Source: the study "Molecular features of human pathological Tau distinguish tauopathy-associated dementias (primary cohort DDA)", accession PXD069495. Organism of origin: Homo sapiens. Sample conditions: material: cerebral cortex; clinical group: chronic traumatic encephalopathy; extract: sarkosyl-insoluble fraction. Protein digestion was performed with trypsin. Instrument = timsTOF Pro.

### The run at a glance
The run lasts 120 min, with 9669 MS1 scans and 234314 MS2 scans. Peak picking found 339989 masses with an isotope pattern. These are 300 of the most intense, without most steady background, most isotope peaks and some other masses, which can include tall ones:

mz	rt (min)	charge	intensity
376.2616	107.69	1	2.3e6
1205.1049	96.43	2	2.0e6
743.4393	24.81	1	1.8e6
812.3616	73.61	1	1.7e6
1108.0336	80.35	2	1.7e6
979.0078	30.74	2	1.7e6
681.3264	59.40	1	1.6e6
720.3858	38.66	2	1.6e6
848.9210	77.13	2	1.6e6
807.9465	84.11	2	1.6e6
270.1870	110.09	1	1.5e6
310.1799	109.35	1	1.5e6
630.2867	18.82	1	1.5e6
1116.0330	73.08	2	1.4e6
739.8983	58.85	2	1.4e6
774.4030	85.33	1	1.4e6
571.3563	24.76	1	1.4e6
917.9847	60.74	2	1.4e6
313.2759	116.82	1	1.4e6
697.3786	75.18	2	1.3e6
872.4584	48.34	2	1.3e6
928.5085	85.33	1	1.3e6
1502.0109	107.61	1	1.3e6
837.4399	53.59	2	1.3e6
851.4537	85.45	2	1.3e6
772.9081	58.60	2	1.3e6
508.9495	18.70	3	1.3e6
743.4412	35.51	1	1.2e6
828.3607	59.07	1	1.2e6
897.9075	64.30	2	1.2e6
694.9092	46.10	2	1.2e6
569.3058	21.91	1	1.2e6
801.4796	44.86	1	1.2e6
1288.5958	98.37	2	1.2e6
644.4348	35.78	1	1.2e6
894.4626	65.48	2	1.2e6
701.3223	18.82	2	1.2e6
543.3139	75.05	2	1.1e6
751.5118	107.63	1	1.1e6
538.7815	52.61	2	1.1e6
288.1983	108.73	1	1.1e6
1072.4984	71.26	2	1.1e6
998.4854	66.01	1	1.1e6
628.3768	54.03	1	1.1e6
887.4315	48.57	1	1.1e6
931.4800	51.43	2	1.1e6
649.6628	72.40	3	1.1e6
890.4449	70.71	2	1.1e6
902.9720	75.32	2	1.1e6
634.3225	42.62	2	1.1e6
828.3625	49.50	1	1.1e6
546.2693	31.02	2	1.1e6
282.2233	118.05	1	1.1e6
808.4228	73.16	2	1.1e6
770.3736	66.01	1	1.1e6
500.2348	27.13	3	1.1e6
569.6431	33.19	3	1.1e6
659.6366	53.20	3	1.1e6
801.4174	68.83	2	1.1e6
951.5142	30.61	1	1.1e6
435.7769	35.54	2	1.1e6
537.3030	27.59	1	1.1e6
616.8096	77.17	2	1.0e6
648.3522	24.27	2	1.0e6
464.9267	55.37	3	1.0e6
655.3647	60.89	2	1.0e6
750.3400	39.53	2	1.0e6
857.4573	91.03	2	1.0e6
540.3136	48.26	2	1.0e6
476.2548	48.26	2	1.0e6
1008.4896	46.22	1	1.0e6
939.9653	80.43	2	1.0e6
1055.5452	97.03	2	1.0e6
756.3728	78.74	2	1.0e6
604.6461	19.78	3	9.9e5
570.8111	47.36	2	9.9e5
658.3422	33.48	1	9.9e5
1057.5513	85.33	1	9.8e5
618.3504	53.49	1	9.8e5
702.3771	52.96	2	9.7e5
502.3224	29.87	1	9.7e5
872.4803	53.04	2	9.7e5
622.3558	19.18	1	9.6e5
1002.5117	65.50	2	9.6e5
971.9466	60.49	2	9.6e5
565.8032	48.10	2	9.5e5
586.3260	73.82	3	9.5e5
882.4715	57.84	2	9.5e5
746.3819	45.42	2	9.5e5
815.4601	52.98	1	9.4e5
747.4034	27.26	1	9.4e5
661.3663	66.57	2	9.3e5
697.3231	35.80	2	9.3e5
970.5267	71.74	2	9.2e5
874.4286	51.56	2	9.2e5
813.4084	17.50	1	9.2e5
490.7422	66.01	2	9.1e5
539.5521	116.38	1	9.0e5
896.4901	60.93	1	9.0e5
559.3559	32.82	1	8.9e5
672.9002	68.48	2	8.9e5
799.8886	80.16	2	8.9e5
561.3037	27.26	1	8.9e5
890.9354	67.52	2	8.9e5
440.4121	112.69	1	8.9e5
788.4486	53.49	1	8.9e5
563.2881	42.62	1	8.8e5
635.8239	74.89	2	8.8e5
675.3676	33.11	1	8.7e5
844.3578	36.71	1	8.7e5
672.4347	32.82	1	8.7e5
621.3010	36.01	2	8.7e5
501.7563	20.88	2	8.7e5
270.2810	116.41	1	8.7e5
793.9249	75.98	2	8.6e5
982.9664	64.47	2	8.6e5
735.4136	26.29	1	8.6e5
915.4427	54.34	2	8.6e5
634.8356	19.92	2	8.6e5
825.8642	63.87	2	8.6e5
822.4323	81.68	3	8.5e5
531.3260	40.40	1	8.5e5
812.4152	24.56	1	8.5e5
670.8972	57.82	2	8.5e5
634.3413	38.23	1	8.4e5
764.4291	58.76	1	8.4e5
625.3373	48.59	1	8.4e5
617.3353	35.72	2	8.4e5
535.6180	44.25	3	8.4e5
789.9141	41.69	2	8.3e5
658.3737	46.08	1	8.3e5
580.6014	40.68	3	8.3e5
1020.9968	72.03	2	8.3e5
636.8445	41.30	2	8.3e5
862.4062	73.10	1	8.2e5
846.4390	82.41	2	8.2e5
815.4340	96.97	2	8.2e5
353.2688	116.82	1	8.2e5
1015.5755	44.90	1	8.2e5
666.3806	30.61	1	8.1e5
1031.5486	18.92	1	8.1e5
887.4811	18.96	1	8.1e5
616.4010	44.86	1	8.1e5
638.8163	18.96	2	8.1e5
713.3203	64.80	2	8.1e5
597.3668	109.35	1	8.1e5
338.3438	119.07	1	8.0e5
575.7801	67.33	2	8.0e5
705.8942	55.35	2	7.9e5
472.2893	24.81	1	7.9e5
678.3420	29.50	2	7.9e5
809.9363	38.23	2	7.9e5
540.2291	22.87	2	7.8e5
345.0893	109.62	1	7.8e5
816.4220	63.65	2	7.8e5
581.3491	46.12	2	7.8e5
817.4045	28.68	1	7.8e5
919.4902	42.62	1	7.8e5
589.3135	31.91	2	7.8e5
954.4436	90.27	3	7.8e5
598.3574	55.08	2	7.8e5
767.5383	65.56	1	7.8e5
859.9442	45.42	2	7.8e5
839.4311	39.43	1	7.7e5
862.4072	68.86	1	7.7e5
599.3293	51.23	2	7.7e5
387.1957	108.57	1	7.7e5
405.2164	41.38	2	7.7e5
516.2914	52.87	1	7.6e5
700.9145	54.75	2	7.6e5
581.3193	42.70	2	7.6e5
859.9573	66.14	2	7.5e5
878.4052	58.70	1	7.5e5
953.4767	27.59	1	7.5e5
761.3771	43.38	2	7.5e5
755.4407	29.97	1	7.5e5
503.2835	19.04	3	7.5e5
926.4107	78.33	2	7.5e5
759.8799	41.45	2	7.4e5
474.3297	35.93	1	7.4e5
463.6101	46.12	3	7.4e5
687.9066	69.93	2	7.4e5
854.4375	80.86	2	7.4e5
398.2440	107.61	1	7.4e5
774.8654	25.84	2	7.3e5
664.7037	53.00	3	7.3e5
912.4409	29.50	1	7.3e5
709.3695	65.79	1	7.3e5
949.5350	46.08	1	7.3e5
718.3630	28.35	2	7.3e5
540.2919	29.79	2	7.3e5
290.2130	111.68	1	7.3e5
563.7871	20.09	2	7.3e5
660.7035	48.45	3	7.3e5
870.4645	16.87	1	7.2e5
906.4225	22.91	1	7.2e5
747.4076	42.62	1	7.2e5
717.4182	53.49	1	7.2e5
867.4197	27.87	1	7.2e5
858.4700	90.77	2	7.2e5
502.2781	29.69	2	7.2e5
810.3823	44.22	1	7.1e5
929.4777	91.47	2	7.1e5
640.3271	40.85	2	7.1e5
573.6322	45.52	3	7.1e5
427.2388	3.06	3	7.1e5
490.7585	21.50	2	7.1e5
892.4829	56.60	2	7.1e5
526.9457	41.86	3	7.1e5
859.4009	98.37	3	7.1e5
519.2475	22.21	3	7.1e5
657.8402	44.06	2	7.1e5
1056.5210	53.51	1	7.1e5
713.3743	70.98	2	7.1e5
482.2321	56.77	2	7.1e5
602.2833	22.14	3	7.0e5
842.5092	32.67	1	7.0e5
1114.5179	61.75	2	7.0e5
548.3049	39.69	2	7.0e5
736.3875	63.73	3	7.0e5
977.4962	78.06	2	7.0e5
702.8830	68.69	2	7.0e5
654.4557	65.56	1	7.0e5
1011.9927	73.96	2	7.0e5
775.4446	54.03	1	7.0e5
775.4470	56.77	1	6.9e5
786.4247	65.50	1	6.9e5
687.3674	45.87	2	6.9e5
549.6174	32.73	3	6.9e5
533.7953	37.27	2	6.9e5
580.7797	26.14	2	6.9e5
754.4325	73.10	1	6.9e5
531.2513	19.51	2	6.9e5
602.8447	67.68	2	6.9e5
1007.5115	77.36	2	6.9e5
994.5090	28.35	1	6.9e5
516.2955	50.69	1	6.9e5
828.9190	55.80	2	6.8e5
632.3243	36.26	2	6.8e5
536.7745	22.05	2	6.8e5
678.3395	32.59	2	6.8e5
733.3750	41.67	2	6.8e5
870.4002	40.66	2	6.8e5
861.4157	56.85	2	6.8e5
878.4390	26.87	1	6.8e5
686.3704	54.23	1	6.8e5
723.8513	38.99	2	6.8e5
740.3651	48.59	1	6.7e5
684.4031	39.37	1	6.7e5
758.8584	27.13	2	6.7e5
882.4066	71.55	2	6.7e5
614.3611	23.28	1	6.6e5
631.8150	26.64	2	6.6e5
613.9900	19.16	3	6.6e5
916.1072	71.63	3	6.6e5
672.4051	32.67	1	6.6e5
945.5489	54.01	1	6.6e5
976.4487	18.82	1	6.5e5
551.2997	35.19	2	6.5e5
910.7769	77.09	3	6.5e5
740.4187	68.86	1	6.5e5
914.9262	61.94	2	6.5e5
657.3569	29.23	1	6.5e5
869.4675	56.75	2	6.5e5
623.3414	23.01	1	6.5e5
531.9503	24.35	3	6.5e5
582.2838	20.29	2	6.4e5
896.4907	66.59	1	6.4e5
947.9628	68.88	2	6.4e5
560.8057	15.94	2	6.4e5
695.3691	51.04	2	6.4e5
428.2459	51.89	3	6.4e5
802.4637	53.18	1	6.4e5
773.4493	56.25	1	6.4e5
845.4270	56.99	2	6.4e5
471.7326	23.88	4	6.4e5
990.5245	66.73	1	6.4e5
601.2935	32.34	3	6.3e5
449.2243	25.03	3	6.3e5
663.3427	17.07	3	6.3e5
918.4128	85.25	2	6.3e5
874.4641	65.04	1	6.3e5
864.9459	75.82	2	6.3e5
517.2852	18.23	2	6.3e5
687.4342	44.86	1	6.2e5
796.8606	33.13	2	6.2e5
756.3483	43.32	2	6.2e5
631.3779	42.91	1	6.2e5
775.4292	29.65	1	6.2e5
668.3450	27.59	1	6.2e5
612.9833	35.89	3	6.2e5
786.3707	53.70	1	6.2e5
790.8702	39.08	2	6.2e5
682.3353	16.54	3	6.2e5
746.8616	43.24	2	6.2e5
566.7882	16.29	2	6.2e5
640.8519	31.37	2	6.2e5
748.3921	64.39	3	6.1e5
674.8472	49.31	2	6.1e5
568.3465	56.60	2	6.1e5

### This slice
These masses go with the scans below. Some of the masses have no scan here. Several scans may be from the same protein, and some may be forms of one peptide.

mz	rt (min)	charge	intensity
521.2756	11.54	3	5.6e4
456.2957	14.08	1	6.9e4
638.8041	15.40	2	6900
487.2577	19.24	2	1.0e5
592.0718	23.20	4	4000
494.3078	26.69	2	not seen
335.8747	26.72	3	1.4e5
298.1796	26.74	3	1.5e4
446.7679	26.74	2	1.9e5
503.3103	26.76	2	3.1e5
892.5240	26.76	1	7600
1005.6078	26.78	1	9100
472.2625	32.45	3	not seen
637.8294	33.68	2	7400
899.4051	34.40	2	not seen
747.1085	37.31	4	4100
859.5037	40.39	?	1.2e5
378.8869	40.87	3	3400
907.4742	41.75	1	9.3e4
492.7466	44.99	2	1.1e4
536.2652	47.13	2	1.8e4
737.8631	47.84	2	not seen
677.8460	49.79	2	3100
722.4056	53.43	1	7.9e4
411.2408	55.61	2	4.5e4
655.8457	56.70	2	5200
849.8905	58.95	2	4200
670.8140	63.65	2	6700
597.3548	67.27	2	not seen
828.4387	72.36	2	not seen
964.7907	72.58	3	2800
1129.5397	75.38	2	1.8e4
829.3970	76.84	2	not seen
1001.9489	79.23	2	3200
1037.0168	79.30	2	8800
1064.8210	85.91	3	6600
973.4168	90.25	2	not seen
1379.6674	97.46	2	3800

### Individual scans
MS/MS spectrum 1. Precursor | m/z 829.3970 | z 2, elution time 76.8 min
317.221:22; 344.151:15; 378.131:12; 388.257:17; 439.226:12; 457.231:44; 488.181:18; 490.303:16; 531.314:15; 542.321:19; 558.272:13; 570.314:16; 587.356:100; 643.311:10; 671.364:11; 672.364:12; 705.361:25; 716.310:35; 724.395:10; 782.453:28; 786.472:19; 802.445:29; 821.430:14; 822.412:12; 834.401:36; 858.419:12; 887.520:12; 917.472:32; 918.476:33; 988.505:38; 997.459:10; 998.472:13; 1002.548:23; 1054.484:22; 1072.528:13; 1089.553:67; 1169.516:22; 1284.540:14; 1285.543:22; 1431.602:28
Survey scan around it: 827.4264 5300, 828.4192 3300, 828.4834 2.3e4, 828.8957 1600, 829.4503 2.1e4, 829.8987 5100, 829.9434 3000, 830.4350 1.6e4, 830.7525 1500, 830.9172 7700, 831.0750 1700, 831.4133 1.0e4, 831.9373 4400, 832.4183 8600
ID: LLFDDGYEC[Propionamide]DVLGK - 0.99
From: TP53-binding protein 1 (TP53BP1, Q12888)
Ions assigned:
ion	m/z
y3	317.221
int. FDD	378.131
y5	531.314
b6-H2O	643.311
y6	705.361
y12²⁺	716.310
y7	834.401
y8	997.459
y9	1054.484
y10	1169.516
y11	1284.540
y12	1431.602
Likely interfering peptide: LDLDLTADSQPPVFK (2+, m/z 829.94): b4 457.231, y4 490.303, b5 570.314, y5 587.356, b6 671.364, y7 802.445, y8 917.472, y9 988.505, y10 1089.553

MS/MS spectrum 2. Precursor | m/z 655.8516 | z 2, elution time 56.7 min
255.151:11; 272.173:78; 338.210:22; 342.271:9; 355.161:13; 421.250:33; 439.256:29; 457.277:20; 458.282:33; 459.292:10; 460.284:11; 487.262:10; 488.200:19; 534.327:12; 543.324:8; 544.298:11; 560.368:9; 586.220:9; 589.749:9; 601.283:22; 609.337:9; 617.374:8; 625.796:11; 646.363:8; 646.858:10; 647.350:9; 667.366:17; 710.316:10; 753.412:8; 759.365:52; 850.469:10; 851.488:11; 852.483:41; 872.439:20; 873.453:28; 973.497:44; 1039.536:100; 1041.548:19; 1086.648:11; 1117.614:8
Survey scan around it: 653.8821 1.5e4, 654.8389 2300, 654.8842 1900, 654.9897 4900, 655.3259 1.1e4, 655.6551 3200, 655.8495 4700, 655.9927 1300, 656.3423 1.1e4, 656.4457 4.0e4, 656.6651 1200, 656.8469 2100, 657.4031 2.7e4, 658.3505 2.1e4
ID: [Glu->pyro-Glu]-ELLTLDEKDPR - 0.65
From: Small ribosomal subunit protein uS4 (RPS9, P46781), if the peptide is right
Ions assigned:
ion	m/z
y2	272.173
b3	338.210
b4-H2O	421.250
b4	439.256
int. DEKD	488.200
b5-H2O	534.327
parent-H2O²⁺	646.858
parent-NH3²⁺	647.350
b6	667.366
y6	759.365
y7	872.439
y8	973.497
b9	1039.536

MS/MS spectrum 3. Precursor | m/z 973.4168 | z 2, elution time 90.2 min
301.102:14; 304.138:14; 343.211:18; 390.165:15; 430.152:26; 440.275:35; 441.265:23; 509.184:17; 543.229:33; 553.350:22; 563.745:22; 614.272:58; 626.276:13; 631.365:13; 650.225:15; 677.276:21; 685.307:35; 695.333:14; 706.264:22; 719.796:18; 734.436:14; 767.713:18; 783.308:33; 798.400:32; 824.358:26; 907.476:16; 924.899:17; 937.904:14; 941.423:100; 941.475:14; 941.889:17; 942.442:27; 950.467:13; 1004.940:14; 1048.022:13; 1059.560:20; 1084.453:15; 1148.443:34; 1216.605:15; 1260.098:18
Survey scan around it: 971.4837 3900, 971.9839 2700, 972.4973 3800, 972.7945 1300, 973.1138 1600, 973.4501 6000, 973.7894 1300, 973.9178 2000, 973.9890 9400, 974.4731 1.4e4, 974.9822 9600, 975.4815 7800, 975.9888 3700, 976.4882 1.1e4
ID: no reliable match

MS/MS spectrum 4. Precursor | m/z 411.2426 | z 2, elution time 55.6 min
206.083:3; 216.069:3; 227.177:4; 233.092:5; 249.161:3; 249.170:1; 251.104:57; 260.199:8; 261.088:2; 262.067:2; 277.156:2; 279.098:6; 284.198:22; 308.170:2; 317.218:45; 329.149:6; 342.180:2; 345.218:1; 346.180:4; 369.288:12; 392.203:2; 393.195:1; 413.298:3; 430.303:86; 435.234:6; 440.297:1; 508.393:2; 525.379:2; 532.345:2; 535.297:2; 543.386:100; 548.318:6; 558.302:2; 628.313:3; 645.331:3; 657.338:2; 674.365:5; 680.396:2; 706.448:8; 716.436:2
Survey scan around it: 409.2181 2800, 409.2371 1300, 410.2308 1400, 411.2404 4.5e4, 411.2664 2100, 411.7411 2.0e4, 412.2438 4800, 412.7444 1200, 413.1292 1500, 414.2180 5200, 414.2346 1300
ID: DYILGLK - 0.98
From: Small ribosomal subunit protein uS4 (RPS9, P46781) (or a close relative)
Ions assigned:
ion	m/z
int. IL	227.177
int. YI-CO	249.161
a2	251.104
y2	260.199
b2-H2O	261.088
int. YI	277.156
b2	279.098
int. ILG	284.198
y3	317.218
y6-NH3²⁺	345.218
y4	430.303
y5	543.386
y6	706.448

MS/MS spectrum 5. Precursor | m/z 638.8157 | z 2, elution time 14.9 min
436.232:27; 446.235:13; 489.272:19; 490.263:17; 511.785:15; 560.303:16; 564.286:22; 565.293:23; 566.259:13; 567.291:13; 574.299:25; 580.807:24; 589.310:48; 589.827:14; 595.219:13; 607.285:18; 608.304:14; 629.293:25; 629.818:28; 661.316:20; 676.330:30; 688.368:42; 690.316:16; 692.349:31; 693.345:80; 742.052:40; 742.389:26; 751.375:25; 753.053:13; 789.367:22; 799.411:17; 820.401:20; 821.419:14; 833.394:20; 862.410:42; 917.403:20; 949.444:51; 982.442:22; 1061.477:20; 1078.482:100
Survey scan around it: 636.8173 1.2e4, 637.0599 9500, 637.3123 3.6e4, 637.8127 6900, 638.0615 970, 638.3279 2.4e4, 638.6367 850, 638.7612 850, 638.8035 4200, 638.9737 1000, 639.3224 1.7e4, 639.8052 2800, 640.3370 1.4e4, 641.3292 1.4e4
ID: VVESC[Propionamide]QAEVNK - 0.99
From: BRISC complex subunit Abraxas 2 (ABRAXAS2, Q15018)
Ions assigned:
ion	m/z
y4	489.272
y5	560.303
parent-H2O²⁺	629.818
y6	688.368
y7	862.410
b8	917.403
y8	949.444
y9-NH3	1061.477
y9	1078.482

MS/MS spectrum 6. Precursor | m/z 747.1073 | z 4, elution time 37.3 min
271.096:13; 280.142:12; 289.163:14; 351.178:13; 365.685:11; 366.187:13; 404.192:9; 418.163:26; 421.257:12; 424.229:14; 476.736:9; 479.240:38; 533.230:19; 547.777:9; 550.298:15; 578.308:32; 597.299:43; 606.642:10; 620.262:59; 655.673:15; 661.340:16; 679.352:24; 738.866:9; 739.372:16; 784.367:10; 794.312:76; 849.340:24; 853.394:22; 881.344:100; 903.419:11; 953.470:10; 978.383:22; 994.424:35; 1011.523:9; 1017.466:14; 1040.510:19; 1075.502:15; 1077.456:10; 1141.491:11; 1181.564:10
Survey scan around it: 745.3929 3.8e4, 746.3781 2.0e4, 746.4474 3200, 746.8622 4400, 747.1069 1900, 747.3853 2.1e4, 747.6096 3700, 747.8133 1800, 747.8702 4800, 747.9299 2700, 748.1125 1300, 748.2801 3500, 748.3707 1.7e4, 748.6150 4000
ID: AHAAQVTC[Propionamide]VAASPHKDSVFLSC[Propionamide]SEDNR - 0.99
From: Methylosome protein WDR77 (WDR77, Q9BQA1)
Ions assigned:
ion	m/z
b3	280.142
y2	289.163
b4	351.178
y3	404.192
b9²⁺	476.736
b5	479.240
y4	533.230
b11²⁺	547.777
b6	578.308
y5	620.262
b7-H2O	661.340
b7	679.352
y6	794.312
b8	853.394
y7	881.344
y8	994.424
y18²⁺	1017.466
y9	1141.491
b12	1181.564

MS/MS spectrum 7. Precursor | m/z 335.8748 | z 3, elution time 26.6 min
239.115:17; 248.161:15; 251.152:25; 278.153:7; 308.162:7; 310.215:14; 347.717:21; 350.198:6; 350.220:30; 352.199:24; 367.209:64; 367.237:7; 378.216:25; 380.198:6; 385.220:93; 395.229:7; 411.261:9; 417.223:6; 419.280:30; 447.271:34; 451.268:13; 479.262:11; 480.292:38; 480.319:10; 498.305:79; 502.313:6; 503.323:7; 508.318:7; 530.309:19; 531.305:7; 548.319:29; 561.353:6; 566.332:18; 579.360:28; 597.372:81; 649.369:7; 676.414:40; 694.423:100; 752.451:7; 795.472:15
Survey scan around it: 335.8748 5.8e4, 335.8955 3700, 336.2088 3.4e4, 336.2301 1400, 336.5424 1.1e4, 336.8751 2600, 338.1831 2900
ID: IPTPVIHTK - 0.99
From: Creatine kinase U-type, mitochondrial (CKMT1A, P12532)
Ions assigned:
ion	m/z
int. HT	239.115
y2	248.161
int. IH	251.152
int. PVI	310.215
y6²⁺	347.717
int. VIH	350.220
int. IHT	352.199
y3-H2O	367.209
y3	385.220
int. PTPV	395.229
int. TPVI	411.261
int. PVIH	447.271
int. VIHT	451.268
y4-H2O	480.292
a5	480.319
y4	498.305
b5	508.318
int. PVIHT	548.319
y5-H2O	579.360
y5	597.372
y6-H2O	676.414
y6	694.423
y7	795.472

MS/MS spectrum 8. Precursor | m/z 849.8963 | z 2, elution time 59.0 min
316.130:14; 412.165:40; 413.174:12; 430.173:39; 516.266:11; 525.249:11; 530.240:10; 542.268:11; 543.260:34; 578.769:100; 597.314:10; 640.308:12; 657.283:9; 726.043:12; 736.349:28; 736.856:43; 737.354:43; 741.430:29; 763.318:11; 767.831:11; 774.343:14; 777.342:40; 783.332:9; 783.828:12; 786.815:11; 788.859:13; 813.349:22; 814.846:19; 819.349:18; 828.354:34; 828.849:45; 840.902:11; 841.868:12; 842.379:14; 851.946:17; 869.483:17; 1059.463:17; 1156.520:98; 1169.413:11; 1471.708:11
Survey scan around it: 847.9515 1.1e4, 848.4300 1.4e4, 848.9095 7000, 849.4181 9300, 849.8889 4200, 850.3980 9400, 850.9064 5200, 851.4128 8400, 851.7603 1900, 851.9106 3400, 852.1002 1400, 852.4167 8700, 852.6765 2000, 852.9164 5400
ID: EWNLPPNAPAC[Propionamide]MER - 0.90
From: Methylosome protein WDR77 (WDR77, Q9BQA1)
Ions assigned:
ion	m/z
b2	316.130
b3-H2O	412.165
b3	430.173
b4-H2O	525.249
y9²⁺	530.240
b4	543.260
y10²⁺	578.769
b5	640.308
b6	737.354
y6	777.342
y9	1059.463
y10	1156.520

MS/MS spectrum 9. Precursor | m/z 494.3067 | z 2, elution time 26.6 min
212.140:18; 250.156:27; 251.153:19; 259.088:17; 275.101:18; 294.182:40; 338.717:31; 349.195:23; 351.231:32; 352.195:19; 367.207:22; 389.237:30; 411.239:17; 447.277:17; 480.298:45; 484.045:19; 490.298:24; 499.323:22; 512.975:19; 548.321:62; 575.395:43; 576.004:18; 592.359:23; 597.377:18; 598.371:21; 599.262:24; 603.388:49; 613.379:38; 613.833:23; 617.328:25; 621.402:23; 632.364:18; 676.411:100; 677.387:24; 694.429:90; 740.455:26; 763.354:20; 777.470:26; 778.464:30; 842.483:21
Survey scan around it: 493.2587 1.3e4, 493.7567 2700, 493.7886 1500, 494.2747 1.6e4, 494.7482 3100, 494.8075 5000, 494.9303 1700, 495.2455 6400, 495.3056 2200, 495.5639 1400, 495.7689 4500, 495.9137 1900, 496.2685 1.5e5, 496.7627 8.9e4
ID: IPTPVIHT[Dehydrated]K - 0.45
From: Creatine kinase U-type, mitochondrial (CKMT1A, P12532), if the peptide is right
Ions assigned:
ion	m/z
y2-H2O	212.140
b3-H2O	294.182
y6²⁺	338.717
y3-H2O	349.195
y3	367.207
y7²⁺	389.237
int. PVIH	447.277
y4	480.298
b5-H2O	490.298
b6-H2O	603.388
b6	621.402
y6	676.411
b7-H2O	740.455
y7	777.470

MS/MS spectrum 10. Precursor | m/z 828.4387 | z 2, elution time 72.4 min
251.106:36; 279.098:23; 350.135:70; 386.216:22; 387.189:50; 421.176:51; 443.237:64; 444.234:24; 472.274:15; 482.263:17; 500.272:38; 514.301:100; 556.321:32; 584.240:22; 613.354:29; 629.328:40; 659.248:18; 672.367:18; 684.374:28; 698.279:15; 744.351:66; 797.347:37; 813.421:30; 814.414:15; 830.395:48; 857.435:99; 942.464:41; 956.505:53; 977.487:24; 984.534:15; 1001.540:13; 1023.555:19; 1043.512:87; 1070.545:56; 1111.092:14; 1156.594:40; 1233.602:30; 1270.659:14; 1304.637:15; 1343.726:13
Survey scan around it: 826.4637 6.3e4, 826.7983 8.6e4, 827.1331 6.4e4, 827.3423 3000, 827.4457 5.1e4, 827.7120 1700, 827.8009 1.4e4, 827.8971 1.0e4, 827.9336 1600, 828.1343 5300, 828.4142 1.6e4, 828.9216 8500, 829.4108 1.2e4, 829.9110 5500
ID: SALDLLTEEQIGPNR - 0.99
From: Nocturnin (NOCT, Q9UK39)
Ions assigned:
ion	m/z
y3	386.216
b4	387.189
y4	443.237
a5	472.274
b5-H2O	482.263
b5	500.272
y5	556.321
b6	613.354
y6	684.374
y7	813.421
y8	942.464
y9	1043.512
y10	1156.594
b12	1270.659
Likely interfering peptide: DYAAYNVLDDPELR (2+, m/z 827.40): b2 279.098, b3 350.135, y4 514.301, b5 584.240, y5 629.328, b6 698.279, y6 744.351, b7 797.347, y7 857.435, y8 956.505, y9 1070.545

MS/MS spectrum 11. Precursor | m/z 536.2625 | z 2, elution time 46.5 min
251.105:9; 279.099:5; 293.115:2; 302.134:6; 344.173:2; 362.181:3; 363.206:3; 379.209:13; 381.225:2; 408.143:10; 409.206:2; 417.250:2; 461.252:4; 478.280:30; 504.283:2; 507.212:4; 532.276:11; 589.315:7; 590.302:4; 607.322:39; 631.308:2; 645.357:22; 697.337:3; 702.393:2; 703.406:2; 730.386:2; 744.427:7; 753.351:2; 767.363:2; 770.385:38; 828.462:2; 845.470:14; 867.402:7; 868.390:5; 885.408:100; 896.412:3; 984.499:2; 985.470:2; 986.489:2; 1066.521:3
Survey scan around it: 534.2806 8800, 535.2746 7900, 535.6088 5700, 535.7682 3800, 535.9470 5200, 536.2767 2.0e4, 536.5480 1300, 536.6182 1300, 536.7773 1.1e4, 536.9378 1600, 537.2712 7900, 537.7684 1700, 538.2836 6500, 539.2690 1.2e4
ID: SVDYEVFGR - 0.99
From: Acylphosphatase-2 (ACYP2, P14621)
Ions assigned:
ion	m/z
int. DY-CO	251.105
int. DY	279.099
int. YE	293.115
b3	302.134
y3-NH3	362.181
y3	379.209
int. DYE	408.143
y4-NH3	461.252
y4	478.280
int. VDYE	507.212
y5-H2O	589.315
y5-NH3	590.302
y5	607.322
y6-NH3	753.351
y6	770.385
y7-H2O	867.402
y7-NH3	868.390
y7	885.408

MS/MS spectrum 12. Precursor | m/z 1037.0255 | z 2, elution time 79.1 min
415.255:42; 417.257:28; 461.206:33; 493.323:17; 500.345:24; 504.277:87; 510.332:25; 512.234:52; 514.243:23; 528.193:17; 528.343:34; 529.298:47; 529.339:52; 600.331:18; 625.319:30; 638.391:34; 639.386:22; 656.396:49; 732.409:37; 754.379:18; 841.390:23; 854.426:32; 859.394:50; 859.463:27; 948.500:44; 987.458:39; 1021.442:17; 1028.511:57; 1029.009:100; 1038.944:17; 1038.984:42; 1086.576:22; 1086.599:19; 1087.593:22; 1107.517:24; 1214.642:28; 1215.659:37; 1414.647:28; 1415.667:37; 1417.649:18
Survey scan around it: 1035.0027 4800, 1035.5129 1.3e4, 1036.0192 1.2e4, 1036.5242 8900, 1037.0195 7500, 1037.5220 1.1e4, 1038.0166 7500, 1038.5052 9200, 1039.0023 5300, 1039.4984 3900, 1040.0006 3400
ID: SAQGC[Propionamide]DLLQNLQNITQGAK - 0.60
From: Nocturnin (NOCT, Q9UK39), if the peptide is right
Ions assigned:
ion	m/z
y5	504.277
y6-NH3	600.331
b8-H2O	841.390
b8	859.394
y8	859.463
b9	987.458
parent-NH3²⁺	1028.511
parent-NH3²⁺ M+1	1029.009
y10	1086.599
y10 M+1	1087.593
y11	1214.642

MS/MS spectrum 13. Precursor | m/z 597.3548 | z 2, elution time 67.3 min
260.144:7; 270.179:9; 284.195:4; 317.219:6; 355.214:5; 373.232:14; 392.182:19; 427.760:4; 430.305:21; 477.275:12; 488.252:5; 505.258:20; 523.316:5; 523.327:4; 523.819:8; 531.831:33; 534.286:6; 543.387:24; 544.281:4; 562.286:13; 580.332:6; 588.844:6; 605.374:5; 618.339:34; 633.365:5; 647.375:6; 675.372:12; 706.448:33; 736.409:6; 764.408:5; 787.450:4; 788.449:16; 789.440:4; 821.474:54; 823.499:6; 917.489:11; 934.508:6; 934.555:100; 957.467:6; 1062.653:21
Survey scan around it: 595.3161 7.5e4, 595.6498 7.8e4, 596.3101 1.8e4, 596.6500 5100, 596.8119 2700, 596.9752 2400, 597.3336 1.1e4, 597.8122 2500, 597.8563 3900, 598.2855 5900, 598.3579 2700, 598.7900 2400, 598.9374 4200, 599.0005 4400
Compared with scan 4, the neutral mass is about 372.22 Da heavier. Shared peaks include scan 4's y3, y4, y5 and y6.
ID: MKLDYILGLK - 0.99
From: Small ribosomal subunit protein uS4 (RPS9, P46781)
Ions assigned:
ion	m/z
b2	260.144
int. ILG	284.195
y3	317.219
b3-H2O	355.214
b3	373.232
int. LDY	392.182
y4	430.305
b4	488.252
y9-NH3²⁺	523.316
y9²⁺	531.831
y5	543.387
parent-NH3²⁺	588.844
y6	706.448
a6	736.409
b6	764.408
y7	821.474
b8-NH3	917.489
b8	934.508
y8	934.555
y9	1062.653

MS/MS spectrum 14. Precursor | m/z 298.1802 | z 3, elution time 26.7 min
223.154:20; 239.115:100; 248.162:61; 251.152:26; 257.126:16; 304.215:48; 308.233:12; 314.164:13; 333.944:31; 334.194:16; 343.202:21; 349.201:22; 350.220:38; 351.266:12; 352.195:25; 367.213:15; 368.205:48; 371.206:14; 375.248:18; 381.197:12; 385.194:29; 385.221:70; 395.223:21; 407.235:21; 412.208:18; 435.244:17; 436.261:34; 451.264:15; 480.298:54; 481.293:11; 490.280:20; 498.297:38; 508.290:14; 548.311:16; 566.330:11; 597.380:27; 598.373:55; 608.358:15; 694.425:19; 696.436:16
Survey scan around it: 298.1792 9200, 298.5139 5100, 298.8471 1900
Compared with scan 7, the neutral mass is about 113.08 Da lighter. The two peak together, so the shorter may have broken off the longer in the ion source. Recurring here: that scan's y2, y3, y4, y5 and y6.
ID: PTPVIHTK - 0.98
From: Creatine kinase U-type, mitochondrial (CKMT1A, P12532)
Ions assigned:
ion	m/z
y2	248.162
int. VIH	350.220
y3-H2O	367.213
y3	385.221
b4	395.223
int. VIHT	451.264
y4-H2O	480.298
y4	498.297
y5	597.380
y6	694.425

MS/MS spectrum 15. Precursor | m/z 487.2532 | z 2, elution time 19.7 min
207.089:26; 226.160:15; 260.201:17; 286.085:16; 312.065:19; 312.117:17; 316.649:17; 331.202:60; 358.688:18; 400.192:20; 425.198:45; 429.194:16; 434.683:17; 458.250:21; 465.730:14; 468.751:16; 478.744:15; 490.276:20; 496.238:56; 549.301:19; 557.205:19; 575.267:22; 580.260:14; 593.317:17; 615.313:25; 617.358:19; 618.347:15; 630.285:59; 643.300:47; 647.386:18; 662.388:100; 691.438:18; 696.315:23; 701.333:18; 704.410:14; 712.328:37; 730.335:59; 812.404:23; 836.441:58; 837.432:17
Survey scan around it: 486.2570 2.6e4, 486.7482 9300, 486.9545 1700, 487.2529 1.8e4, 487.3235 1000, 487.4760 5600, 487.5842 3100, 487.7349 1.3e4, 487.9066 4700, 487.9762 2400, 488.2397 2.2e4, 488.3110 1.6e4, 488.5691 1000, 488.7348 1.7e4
ID: HC[Propionamide]LAFSPK - 0.99
From: Protein shisa-4 (SHISA4, Q96DD7)
Ions assigned:
ion	m/z
b2	312.117
y3	331.202
b3	425.198
parent-NH3²⁺	478.744
b4	496.238
y5	549.301
a5	615.313
b5	643.300
y6	662.388
b6-H2O	712.328
b6	730.335
y7	836.441

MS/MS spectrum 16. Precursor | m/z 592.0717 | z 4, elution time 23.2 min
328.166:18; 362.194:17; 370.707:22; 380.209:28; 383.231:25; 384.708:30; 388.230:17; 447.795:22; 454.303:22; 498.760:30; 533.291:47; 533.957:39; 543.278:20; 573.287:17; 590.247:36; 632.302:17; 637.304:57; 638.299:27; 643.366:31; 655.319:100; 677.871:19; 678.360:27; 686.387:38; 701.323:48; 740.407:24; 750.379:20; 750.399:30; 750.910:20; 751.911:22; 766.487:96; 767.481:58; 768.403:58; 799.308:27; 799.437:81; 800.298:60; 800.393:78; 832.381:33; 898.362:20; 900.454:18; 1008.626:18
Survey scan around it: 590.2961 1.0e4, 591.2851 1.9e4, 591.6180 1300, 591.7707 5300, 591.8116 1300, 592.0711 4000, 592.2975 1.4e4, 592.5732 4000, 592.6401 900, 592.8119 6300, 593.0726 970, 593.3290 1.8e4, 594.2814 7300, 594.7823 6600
ID: KGGHSSTLPESFENKPSKPIPK - 0.90
From: Isoform 2 of Ankyrin repeat and sterile alpha motif domain-containing protein 1B (ANKS1B, Q7Z6G8-2) (or a close relative)
Ions assigned:
ion	m/z
b7²⁺	328.166
b4-H2O	362.194
b4	380.209
b8²⁺	384.708
y8²⁺	447.795
y4	454.303
y14³⁺	533.291
int. PESFE	590.247
b7-H2O	637.304
b7-NH3	638.299
b7	655.319
y12-NH3²⁺	677.871
y12²⁺	686.387
a8	740.407
b8-H2O	750.399
y13²⁺	750.910
y7	766.487
b8	768.403
y14²⁺	799.437
b15²⁺	800.393
y9	1008.626

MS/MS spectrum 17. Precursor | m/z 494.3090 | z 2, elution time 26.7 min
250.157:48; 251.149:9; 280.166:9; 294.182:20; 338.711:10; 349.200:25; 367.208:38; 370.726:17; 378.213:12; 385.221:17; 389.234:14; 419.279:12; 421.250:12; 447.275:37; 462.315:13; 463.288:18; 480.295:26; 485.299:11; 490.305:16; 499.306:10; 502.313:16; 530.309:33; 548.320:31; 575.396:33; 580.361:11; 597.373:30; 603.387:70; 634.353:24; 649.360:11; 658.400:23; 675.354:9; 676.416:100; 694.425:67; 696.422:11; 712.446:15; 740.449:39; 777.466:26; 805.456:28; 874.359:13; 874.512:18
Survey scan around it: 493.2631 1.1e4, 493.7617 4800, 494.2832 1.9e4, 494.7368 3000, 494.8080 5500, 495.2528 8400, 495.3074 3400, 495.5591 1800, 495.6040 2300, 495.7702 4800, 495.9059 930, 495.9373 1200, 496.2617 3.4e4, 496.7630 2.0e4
Against scan 7, the neutral mass is about 18.00 Da lighter. Shifted by that mass, divided by the ion's charge: that scan's y4 to 480.295, y6 to 676.416, y6²⁺ to 338.711, y7 to 777.466.
ID: IPTPVIHT[Dehydrated]K - 0.70; else IPT[Dehydrated]PVIHTK - 0.10
Same sequence; the site is what is uncertain.
From: Creatine kinase U-type, mitochondrial (CKMT1A, P12532), if the peptide is right
Ions assigned (first sequence):
ion	m/z
int. IH	251.149
b3-H2O	294.182
y6²⁺	338.711
y3-H2O	349.200
y3	367.208
b7-H2O²⁺	370.726
y7²⁺	389.234
b8²⁺	421.250
int. PVIH	447.275
y4	480.295
parent-H2O²⁺	485.299
b5-H2O	490.305
int. PVIHT[Dehydrated]	530.309
b6-H2O	603.387
y6-H2O	658.400
y6	676.416
b7-H2O	740.449
y7	777.466
y8	874.512

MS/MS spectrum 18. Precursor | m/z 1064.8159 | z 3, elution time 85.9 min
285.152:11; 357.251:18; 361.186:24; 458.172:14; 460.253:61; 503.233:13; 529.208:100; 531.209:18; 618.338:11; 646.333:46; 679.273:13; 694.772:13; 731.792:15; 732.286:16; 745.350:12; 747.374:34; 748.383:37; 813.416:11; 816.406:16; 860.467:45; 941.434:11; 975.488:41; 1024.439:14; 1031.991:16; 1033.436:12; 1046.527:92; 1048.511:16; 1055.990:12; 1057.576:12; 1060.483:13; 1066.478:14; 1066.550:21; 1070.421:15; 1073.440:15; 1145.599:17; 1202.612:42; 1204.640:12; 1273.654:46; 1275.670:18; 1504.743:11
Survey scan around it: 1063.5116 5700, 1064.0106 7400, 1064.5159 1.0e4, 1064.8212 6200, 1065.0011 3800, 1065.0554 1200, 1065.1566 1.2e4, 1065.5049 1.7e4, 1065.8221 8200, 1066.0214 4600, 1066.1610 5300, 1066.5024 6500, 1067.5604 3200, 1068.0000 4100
ID: DPC[Propionamide]AAPNEGFC[Propionamide]SAGVQTEAGVADLTWVGER - 0.90
From: Methylosome protein WDR77 (WDR77, Q9BQA1)
Ions assigned:
ion	m/z
y3	361.186
b4	458.172
y4	460.253
b5	529.208
y5	646.333
y6	747.374
y15²⁺	816.406
y7	860.467
y8	975.488
y9	1046.527
b10	1073.440
y10	1145.599
y11	1202.612
y12	1273.654

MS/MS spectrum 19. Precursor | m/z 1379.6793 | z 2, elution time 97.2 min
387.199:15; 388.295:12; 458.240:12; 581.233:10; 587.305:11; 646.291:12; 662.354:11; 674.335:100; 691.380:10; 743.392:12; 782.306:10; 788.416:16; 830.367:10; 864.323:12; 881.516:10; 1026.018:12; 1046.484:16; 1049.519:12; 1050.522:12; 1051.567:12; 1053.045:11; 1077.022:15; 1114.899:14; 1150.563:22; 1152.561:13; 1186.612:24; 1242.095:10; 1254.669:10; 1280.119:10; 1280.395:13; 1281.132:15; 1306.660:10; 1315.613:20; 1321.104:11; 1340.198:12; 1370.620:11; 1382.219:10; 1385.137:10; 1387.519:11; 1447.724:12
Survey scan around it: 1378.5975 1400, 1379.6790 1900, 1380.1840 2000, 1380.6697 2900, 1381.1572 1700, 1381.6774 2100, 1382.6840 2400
ID: SIWAFGPDATGPNILVDDTLPSEVDK isolated at M+1 - 0.35; else SIWAFGPDATGPN[Deamidated]ILVDDTLPSEVDK - 0.20
The 1 Da shift has two readings: isotope or deamidation.
From: 116 kDa U5 small nuclear ribonucleoprotein component (EFTUD2, Q15029), if the peptide is right
Ions assigned (first sequence):
ion	m/z
b3	387.199
b4	458.240
b5-H2O	587.305
y6	674.335
b10	1046.484
y21²⁺	1077.022
y22²⁺	1150.563

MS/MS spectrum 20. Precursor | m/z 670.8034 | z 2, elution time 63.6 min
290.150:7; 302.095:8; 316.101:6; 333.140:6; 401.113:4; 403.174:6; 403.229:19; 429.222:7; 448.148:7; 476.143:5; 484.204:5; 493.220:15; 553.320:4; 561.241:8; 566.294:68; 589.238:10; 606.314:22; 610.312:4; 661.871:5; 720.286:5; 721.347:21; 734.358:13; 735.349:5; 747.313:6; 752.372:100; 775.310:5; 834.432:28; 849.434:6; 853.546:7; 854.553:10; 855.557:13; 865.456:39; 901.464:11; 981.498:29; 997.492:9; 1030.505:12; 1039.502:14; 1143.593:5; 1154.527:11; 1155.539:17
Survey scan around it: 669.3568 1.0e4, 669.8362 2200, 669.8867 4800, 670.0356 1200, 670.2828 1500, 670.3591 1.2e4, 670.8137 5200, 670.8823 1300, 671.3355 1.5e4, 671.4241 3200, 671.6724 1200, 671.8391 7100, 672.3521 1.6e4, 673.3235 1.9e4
ID: GEDC[Propionamide]LWYLDR - 0.99
From: Protein shisa-4 (SHISA4, Q96DD7)
Ions assigned:
ion	m/z
y2	290.150
b3	302.095
y3	403.229
a4	448.148
b4	476.143
y4	566.294
y5-H2O	734.358
y5-NH3	735.349
a6	747.313
y5	752.372
b6	775.310
y6	865.456
y7	1039.502
y8	1154.527

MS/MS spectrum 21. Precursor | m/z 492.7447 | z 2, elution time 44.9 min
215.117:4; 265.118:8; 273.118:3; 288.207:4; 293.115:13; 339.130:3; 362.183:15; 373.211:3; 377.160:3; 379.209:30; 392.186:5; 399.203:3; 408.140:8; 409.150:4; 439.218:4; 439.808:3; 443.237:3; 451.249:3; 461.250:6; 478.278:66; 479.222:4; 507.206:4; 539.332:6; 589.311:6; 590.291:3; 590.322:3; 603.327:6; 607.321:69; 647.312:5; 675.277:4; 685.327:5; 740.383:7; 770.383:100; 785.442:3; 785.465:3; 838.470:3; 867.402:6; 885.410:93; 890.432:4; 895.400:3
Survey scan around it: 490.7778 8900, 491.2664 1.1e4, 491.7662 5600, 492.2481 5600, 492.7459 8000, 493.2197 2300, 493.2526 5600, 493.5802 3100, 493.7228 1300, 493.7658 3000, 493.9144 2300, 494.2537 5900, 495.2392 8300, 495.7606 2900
Against scan 11, the neutral mass is about 87.04 Da lighter. Shared peaks include that scan's y3, y4, y5, y6 and y7.
ID: VDYEVFGR - 0.99
From: Acylphosphatase-2 (ACYP2, P14621)
Ions assigned:
ion	m/z
int. YE-CO	265.118
int. YE	293.115
y3-NH3	362.183
y3	379.209
int. DYE	408.140
y4-NH3	461.250
y4	478.278
b4	507.206
y5-H2O	589.311
y5-NH3	590.291
y5	607.321
y6	770.383
y7-H2O	867.402
y7	885.410

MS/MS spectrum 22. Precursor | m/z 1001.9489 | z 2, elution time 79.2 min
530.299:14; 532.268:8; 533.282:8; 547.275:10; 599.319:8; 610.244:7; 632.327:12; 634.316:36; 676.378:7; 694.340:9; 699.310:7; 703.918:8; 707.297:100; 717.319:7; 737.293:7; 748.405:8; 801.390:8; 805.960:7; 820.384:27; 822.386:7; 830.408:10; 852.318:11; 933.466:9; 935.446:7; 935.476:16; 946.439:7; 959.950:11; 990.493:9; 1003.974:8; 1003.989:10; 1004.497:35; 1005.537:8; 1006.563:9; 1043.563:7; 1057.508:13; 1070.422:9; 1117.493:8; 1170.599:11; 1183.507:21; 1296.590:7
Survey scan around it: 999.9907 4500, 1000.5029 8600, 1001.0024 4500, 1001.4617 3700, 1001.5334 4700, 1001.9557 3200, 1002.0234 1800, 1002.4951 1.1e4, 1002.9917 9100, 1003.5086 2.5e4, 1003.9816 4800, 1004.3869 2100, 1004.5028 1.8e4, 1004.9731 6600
ID: FGSQDMADFAILPSC[Propionamide]C[Propionamide]R - 0.90
From: P2X purinoceptor 7 (P2RX7, Q99572)
Ions assigned:
ion	m/z
y4	610.244
y5	707.297
b7	737.293
y6	820.384
b8	852.318
y7	933.466
y8	1004.497
b10	1070.422
b11	1183.507
b12	1296.590

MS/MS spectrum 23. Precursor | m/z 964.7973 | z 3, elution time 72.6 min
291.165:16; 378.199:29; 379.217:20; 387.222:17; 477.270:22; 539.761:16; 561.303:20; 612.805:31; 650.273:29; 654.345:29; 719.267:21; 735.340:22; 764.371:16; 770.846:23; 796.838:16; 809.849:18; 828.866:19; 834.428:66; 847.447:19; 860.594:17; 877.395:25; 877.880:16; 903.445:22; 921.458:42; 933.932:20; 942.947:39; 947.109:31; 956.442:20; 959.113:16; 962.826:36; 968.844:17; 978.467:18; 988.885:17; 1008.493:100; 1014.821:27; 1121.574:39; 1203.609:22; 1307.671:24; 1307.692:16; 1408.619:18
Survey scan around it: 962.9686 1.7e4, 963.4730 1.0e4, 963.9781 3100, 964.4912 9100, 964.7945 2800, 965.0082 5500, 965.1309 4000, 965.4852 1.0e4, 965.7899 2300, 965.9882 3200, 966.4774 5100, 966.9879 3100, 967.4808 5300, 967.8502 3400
ID: FC[Trioxidation]KYEHDDIVSTVSVLSSGTQAVSGSK - 0.35
From: Methylosome protein WDR77 (WDR77, Q9BQA1), if the peptide is right
Ions assigned:
ion	m/z
y3	291.165
y4	378.199
int. VSTV	387.222
y5	477.270
y14²⁺	654.345
b5	719.267
y9	834.428
y18²⁺	847.447
b15-H2O²⁺	877.395
b15-NH3²⁺	877.880
y10-H2O	903.445
y10	921.458
b16-H2O²⁺	933.932
parent-NH3³⁺	959.113
y11	1008.493
y12	1121.574
y13-NH3	1203.609
y14	1307.671

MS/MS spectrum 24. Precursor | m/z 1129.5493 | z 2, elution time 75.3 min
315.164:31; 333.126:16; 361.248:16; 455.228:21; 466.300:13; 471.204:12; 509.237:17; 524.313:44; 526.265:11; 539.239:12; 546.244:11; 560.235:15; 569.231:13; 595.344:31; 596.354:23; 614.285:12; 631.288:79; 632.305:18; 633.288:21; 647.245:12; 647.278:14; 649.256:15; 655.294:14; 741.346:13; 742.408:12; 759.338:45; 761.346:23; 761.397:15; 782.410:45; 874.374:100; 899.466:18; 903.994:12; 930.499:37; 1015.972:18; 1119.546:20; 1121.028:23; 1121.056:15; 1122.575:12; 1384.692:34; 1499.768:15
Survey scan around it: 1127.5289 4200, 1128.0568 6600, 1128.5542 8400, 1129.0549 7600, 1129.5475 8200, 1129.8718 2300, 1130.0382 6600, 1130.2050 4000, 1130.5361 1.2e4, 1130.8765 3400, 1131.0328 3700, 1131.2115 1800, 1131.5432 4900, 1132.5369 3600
ID: NISC[Propionamide]AAQDPEDLSTFAYITK - 0.99
From: Isoform 2 of Ankyrin repeat and sterile alpha motif domain-containing protein 1B (ANKS1B, Q7Z6G8-2) (or a close relative)
Ions assigned:
ion	m/z
b3	315.164
int. SC[Propionamide]A	333.126
y3	361.248
b4-H2O	471.204
y4	524.313
y5	595.344
b6	631.288
b7-H2O	741.346
y6	742.408
b7	759.338
b8	874.374
y8	930.499
y18²⁺	1015.972
parent-NH3²⁺	1121.028
y12	1384.692

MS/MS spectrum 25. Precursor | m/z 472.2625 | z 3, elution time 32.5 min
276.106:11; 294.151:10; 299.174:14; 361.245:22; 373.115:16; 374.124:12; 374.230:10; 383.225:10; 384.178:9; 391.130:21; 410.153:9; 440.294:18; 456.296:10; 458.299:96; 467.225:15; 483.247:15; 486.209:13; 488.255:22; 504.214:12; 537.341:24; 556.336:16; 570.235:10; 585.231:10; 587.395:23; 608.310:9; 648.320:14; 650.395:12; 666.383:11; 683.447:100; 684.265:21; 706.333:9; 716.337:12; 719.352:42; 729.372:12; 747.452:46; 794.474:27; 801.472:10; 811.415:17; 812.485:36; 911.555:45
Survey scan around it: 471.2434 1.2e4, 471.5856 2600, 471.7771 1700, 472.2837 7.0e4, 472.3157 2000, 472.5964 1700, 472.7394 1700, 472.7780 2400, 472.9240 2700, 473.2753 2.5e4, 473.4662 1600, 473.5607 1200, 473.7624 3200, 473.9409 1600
ID: C[Propionamide]ESIVEPKPTLK - 0.99
From: P2X purinoceptor 7 (P2RX7, Q99572)
Ions assigned:
ion	m/z
a2	276.106
y3	361.245
b3-H2O	373.115
b3	391.130
y4	458.299
b4-H2O	486.209
b4	504.214
int. PKPTL	537.341
y10²⁺	556.336
y6	683.447
y7-H2O	794.474
y7	812.485
y8	911.555

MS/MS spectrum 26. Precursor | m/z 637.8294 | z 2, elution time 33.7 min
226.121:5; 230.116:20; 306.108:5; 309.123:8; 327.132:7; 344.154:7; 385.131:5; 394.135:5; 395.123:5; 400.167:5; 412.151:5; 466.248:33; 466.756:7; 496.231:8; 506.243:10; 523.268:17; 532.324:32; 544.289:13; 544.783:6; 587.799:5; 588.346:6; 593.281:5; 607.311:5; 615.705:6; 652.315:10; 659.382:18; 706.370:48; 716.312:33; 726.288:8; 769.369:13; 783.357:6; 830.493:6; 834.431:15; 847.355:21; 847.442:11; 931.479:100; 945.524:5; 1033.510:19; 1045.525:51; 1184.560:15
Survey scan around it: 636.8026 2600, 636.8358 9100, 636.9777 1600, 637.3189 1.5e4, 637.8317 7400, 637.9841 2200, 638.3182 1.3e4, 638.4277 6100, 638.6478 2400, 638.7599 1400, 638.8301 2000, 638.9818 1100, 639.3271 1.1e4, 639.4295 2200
ID: TQNPQC[Propionamide]PIFR - 0.90
From: P2X purinoceptor 7 (P2RX7, Q99572)
Ions assigned:
ion	m/z
int. PQ	226.121
b2	230.116
b3-NH3	327.132
b3	344.154
int. PQC[Propionamide]	400.167
y7²⁺	466.248
y8²⁺	523.268
y4	532.324
y5	706.370
b6-NH3	726.288
y6	834.431
y7	931.479
y8	1045.525

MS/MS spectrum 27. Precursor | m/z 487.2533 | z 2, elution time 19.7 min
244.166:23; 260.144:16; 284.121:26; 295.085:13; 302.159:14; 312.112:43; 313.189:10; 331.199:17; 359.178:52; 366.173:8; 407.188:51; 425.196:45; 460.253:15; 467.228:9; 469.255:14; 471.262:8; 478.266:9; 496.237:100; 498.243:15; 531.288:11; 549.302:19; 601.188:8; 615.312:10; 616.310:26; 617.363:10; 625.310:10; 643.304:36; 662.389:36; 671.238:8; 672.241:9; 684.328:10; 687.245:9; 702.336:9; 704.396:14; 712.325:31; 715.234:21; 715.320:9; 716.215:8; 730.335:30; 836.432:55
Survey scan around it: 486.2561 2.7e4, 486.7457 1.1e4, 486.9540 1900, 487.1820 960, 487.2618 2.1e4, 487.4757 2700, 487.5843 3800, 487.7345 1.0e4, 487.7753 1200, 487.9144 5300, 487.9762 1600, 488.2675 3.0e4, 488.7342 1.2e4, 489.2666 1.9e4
The same precursor as scan 15 and at about the same time. Shared peaks include that scan's b3, b4, b5, b6, y3, y5, y6 and y7.
ID: HC[Propionamide]LAFSPK - 0.99
From: Protein shisa-4 (SHISA4, Q96DD7)
Ions assigned:
ion	m/z
y2	244.166
a2	284.121
b2	312.112
y3-H2O	313.189
y3	331.199
int. C[Propionamide]LA	359.178
b3-H2O	407.188
b3	425.196
y4-H2O	460.253
y4	478.266
b4	496.237
y5-H2O	531.288
y5	549.302
b5	643.304
y6	662.389
a6	702.336
b6-H2O	712.325
b6	730.335
y7	836.432

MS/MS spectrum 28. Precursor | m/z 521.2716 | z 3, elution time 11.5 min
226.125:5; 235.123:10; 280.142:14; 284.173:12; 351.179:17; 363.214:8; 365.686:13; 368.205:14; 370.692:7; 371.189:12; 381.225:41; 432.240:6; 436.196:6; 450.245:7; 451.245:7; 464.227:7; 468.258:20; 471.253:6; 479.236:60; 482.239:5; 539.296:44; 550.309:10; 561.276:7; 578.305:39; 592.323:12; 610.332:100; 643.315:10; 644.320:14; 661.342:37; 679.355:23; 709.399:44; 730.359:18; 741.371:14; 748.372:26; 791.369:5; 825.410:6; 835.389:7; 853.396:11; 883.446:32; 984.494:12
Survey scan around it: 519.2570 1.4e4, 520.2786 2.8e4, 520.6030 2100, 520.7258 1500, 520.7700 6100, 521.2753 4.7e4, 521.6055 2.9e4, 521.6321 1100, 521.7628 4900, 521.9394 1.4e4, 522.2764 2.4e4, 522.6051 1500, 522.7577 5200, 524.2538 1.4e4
Relative to scan 6, this peptide measures about 1423.61 Da lighter. Recurring here: that scan's b3, b4, b5, b6, b7 and b8.
ID: AHAAQVTC[Propionamide]VAASPHK - 0.99
From: Methylosome protein WDR77 (WDR77, Q9BQA1)
Ions assigned:
ion	m/z
b3	280.142
y2	284.173
b4	351.179
y3-H2O	363.214
y3	381.225
y4-H2O	450.245
a5	451.245
y4	468.258
b5	479.236
y5	539.296
a6	550.309
b6-NH3	561.276
b6	578.305
y6-H2O	592.323
y6	610.332
b7-H2O	661.342
b7	679.355
y7	709.399
a8	825.410
b8-H2O	835.389
b8	853.396
y8	883.446
y9	984.494

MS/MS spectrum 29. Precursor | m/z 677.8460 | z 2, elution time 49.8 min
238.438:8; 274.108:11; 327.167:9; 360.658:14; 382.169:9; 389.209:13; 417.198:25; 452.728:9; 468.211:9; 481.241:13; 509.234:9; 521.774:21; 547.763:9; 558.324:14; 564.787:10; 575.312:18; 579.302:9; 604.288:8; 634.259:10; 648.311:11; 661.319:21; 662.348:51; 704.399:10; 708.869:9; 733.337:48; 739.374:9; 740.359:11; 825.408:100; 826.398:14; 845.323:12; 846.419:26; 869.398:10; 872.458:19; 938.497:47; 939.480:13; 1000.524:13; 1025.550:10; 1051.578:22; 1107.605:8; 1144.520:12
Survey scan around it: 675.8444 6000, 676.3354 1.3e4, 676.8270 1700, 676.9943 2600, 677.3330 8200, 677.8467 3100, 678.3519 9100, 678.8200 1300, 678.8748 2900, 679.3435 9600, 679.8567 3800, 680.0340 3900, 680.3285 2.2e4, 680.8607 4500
ID: SSELIYSGELTR - 0.90
From: Rho guanine nucleotide exchange factor 4 (ARHGEF4, Q9NR80)
Ions assigned:
ion	m/z
b4	417.198
y5	575.312
y6	662.348
y7	825.408
y8	938.497
y9	1051.578

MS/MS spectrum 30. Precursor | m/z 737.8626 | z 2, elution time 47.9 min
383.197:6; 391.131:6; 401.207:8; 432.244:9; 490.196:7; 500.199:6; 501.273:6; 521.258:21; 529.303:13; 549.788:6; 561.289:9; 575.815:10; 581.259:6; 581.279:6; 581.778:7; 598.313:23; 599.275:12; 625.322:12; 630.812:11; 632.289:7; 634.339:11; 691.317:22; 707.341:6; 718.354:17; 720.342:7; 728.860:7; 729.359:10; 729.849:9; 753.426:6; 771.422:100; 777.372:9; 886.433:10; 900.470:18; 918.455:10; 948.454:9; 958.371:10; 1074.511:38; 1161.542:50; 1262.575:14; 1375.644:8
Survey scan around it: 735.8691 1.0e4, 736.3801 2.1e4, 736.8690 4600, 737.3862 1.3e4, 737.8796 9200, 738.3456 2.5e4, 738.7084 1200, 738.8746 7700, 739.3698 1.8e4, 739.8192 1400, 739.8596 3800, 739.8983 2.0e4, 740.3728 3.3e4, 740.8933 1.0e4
ID: VDVSC[Propionamide]EPLEGVEK - 0.99
From: TP53-binding protein 1 (TP53BP1, Q12888)
Ions assigned:
ion	m/z
b4-H2O	383.197
int. SC[Propionamide]E	391.131
b4	401.207
y4	432.244
int. VSC[Propionamide]E	490.196
y5	561.289
y10²⁺	581.279
y10²⁺ M+1	581.778
int. PLEGVE	625.322
y11²⁺	630.812
parent-H2O²⁺	728.860
parent-NH3²⁺	729.359
y7-H2O	753.426
y7	771.422
y8	900.470
y9	1074.511
y10	1161.542
y12	1375.644

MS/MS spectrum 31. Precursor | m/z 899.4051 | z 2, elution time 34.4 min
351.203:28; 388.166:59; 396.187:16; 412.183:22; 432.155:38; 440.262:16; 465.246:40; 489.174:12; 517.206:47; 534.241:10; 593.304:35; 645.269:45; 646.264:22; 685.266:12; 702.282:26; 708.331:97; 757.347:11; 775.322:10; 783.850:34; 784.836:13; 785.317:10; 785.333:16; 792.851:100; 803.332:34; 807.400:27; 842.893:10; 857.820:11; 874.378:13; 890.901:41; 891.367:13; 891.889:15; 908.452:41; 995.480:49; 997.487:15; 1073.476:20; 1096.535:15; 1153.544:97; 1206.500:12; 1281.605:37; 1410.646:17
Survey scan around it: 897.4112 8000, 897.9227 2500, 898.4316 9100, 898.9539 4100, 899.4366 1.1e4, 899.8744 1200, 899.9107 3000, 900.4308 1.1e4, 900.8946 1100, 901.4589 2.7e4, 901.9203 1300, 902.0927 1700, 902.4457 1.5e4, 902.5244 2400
ID: NVC[Propionamide]EQGTSTVDQNFGK - 0.99
From: TP53-binding protein 1 (TP53BP1, Q12888)
Ions assigned:
ion	m/z
y3	351.203
b3	388.166
int. C[Propionamide]EQ	432.155
y4	465.246
int. C[Propionamide]EQG	489.174
b4	517.206
y5	593.304
b5	645.269
b6-NH3	685.266
b6	702.282
y6	708.331
y14-H2O²⁺	783.850
b7-H2O	785.317
y14²⁺	792.851
b7	803.332
y7	807.400
parent-NH3²⁺	890.901
y8	908.452
y9	995.480
y10	1096.535
y11	1153.544
y12	1281.605
y13	1410.646

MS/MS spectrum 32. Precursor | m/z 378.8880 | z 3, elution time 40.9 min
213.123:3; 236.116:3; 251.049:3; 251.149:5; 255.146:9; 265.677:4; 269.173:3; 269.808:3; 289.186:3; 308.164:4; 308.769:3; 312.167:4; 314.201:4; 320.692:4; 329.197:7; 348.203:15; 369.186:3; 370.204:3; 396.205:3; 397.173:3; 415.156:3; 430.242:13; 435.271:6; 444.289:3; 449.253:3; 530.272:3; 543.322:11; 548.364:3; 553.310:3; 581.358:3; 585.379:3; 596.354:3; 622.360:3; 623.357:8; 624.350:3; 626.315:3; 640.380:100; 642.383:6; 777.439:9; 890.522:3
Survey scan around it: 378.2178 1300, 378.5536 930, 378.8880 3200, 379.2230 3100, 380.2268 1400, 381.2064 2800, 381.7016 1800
ID: FPLHPLTGPR - 0.99
From: Isoform 2 of Ankyrin repeat and sterile alpha motif domain-containing protein 1B (ANKS1B, Q7Z6G8-2) (or a close relative)
Ions assigned:
ion	m/z
int. LH	251.149
y2-NH3	255.146
y3-NH3	312.167
y6²⁺	320.692
y3	329.197
int. PLH	348.203
y4	430.242
int. HPLT	449.253
y5	543.322
y6-NH3	623.357
y6	640.380
y7	777.439
y8	890.522

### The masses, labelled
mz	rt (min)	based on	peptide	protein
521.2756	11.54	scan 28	AHAAQVTC[Propionamide]VAASPHK	WDR77
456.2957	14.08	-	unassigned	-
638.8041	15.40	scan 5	VVESC[Propionamide]QAEVNK	ABRAXAS2
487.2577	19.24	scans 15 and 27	HC[Propionamide]LAFSPK	SHISA4
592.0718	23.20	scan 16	KGGHSSTLPESFENKPSKPIPK	ANKS1B (or a close relative)
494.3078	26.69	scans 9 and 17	IPTPVIHT[Dehydrated]K (uncertain)	CKMT1A, if the peptide is right
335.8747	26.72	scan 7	IPTPVIHTK	CKMT1A
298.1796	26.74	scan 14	PTPVIHTK	CKMT1A
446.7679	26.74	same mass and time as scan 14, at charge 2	PTPVIHTK	CKMT1A
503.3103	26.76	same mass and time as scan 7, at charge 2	IPTPVIHTK	CKMT1A
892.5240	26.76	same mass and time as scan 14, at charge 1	PTPVIHTK	CKMT1A
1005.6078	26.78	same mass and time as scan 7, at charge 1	IPTPVIHTK	CKMT1A
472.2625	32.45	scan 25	C[Propionamide]ESIVEPKPTLK	P2RX7
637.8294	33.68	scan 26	TQNPQC[Propionamide]PIFR	P2RX7
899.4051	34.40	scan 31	NVC[Propionamide]EQGTSTVDQNFGK	TP53BP1
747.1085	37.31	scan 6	AHAAQVTC[Propionamide]VAASPHKDSVFLSC[Propionamide]SEDNR	WDR77
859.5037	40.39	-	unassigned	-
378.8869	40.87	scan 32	FPLHPLTGPR	ANKS1B (or a close relative)
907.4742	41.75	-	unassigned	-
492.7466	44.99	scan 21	VDYEVFGR	ACYP2
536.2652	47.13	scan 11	SVDYEVFGR	ACYP2
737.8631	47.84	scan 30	VDVSC[Propionamide]EPLEGVEK	TP53BP1
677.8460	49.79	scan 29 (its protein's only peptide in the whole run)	SSELIYSGELTR	ARHGEF4 (rests on one peptide)
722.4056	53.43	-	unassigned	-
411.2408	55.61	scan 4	DYILGLK	RPS9 (or a close relative)
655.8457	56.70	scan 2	[Glu->pyro-Glu]-ELLTLDEKDPR (uncertain)	RPS9, if the peptide is right
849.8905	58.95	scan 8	EWNLPPNAPAC[Propionamide]MER	WDR77
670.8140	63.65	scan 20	GEDC[Propionamide]LWYLDR	SHISA4
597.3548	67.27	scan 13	MKLDYILGLK	RPS9
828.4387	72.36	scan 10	SALDLLTEEQIGPNR	NOCT
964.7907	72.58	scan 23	FC[Trioxidation]KYEHDDIVSTVSVLSSGTQAVSGSK (only a guess)	WDR77, if the peptide is right
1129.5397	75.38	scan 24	NISC[Propionamide]AAQDPEDLSTFAYITK	ANKS1B (or a close relative)
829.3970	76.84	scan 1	LLFDDGYEC[Propionamide]DVLGK	TP53BP1
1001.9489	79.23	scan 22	FGSQDMADFAILPSC[Propionamide]C[Propionamide]R	P2RX7
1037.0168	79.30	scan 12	SAQGC[Propionamide]DLLQNLQNITQGAK (uncertain)	NOCT, if the peptide is right
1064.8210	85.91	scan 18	DPC[Propionamide]AAPNEGFC[Propionamide]SAGVQTEAGVADLTWVGER	WDR77
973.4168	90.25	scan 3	unassigned	-
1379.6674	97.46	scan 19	SIWAFGPDATGPNILVDDTLPSEVDK isolated at M+1 (only a guess)	EFTUD2, if the peptide is right

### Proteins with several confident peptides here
- Scans 1, 30 and 31: 3 peptides of TP53-binding protein 1 (TP53BP1, Q12888). These scans cover residues 768-780, 1176-1191 and 1517-1530 of its 1972 residues.
- Scans 4 and 13: 2 peptides of Small ribosomal subunit protein uS4 (RPS9, P46781). These scans cover residues 92-101 of its 194 residues. 1 of the peptides could also come from a close relative. Scan 2 may belong here too.
- Scans 6, 8, 18 and 28: 4 peptides of Methylosome protein WDR77 (WDR77, Q9BQA1). These scans cover residues 16-29, 63-92 and 165-191 of its 342 residues. Scan 23 may belong here too.
- Scans 7 and 14: 2 peptides of Creatine kinase U-type, mitochondrial (CKMT1A, P12532). These scans cover residues 408-416 of its 417 residues. Scans 9 and 17 may belong here too.
- Scans 11 and 21: 2 peptides of Acylphosphatase-2 (ACYP2, P14621). These scans cover residues 9-17 of its 99 residues.
- Scans 15, 20 and 27: 2 peptides of Protein shisa-4 (SHISA4, Q96DD7). These scans cover residues 28-37 and 77-84 of its 197 residues.
- Scans 16, 24 and 32: 3 peptides of Isoform 2 of Ankyrin repeat and sterile alpha motif domain-containing protein 1B (ANKS1B, Q7Z6G8-2). These scans cover residues 26-35, 298-317 and 360-381 of its 426 residues. Each could also come from a close relative.
- Scans 22, 25 and 26: 3 peptides of P2X purinoceptor 7 (P2RX7, Q99572). These scans cover residues 221-230, 388-399 and 558-574 of its 595 residues.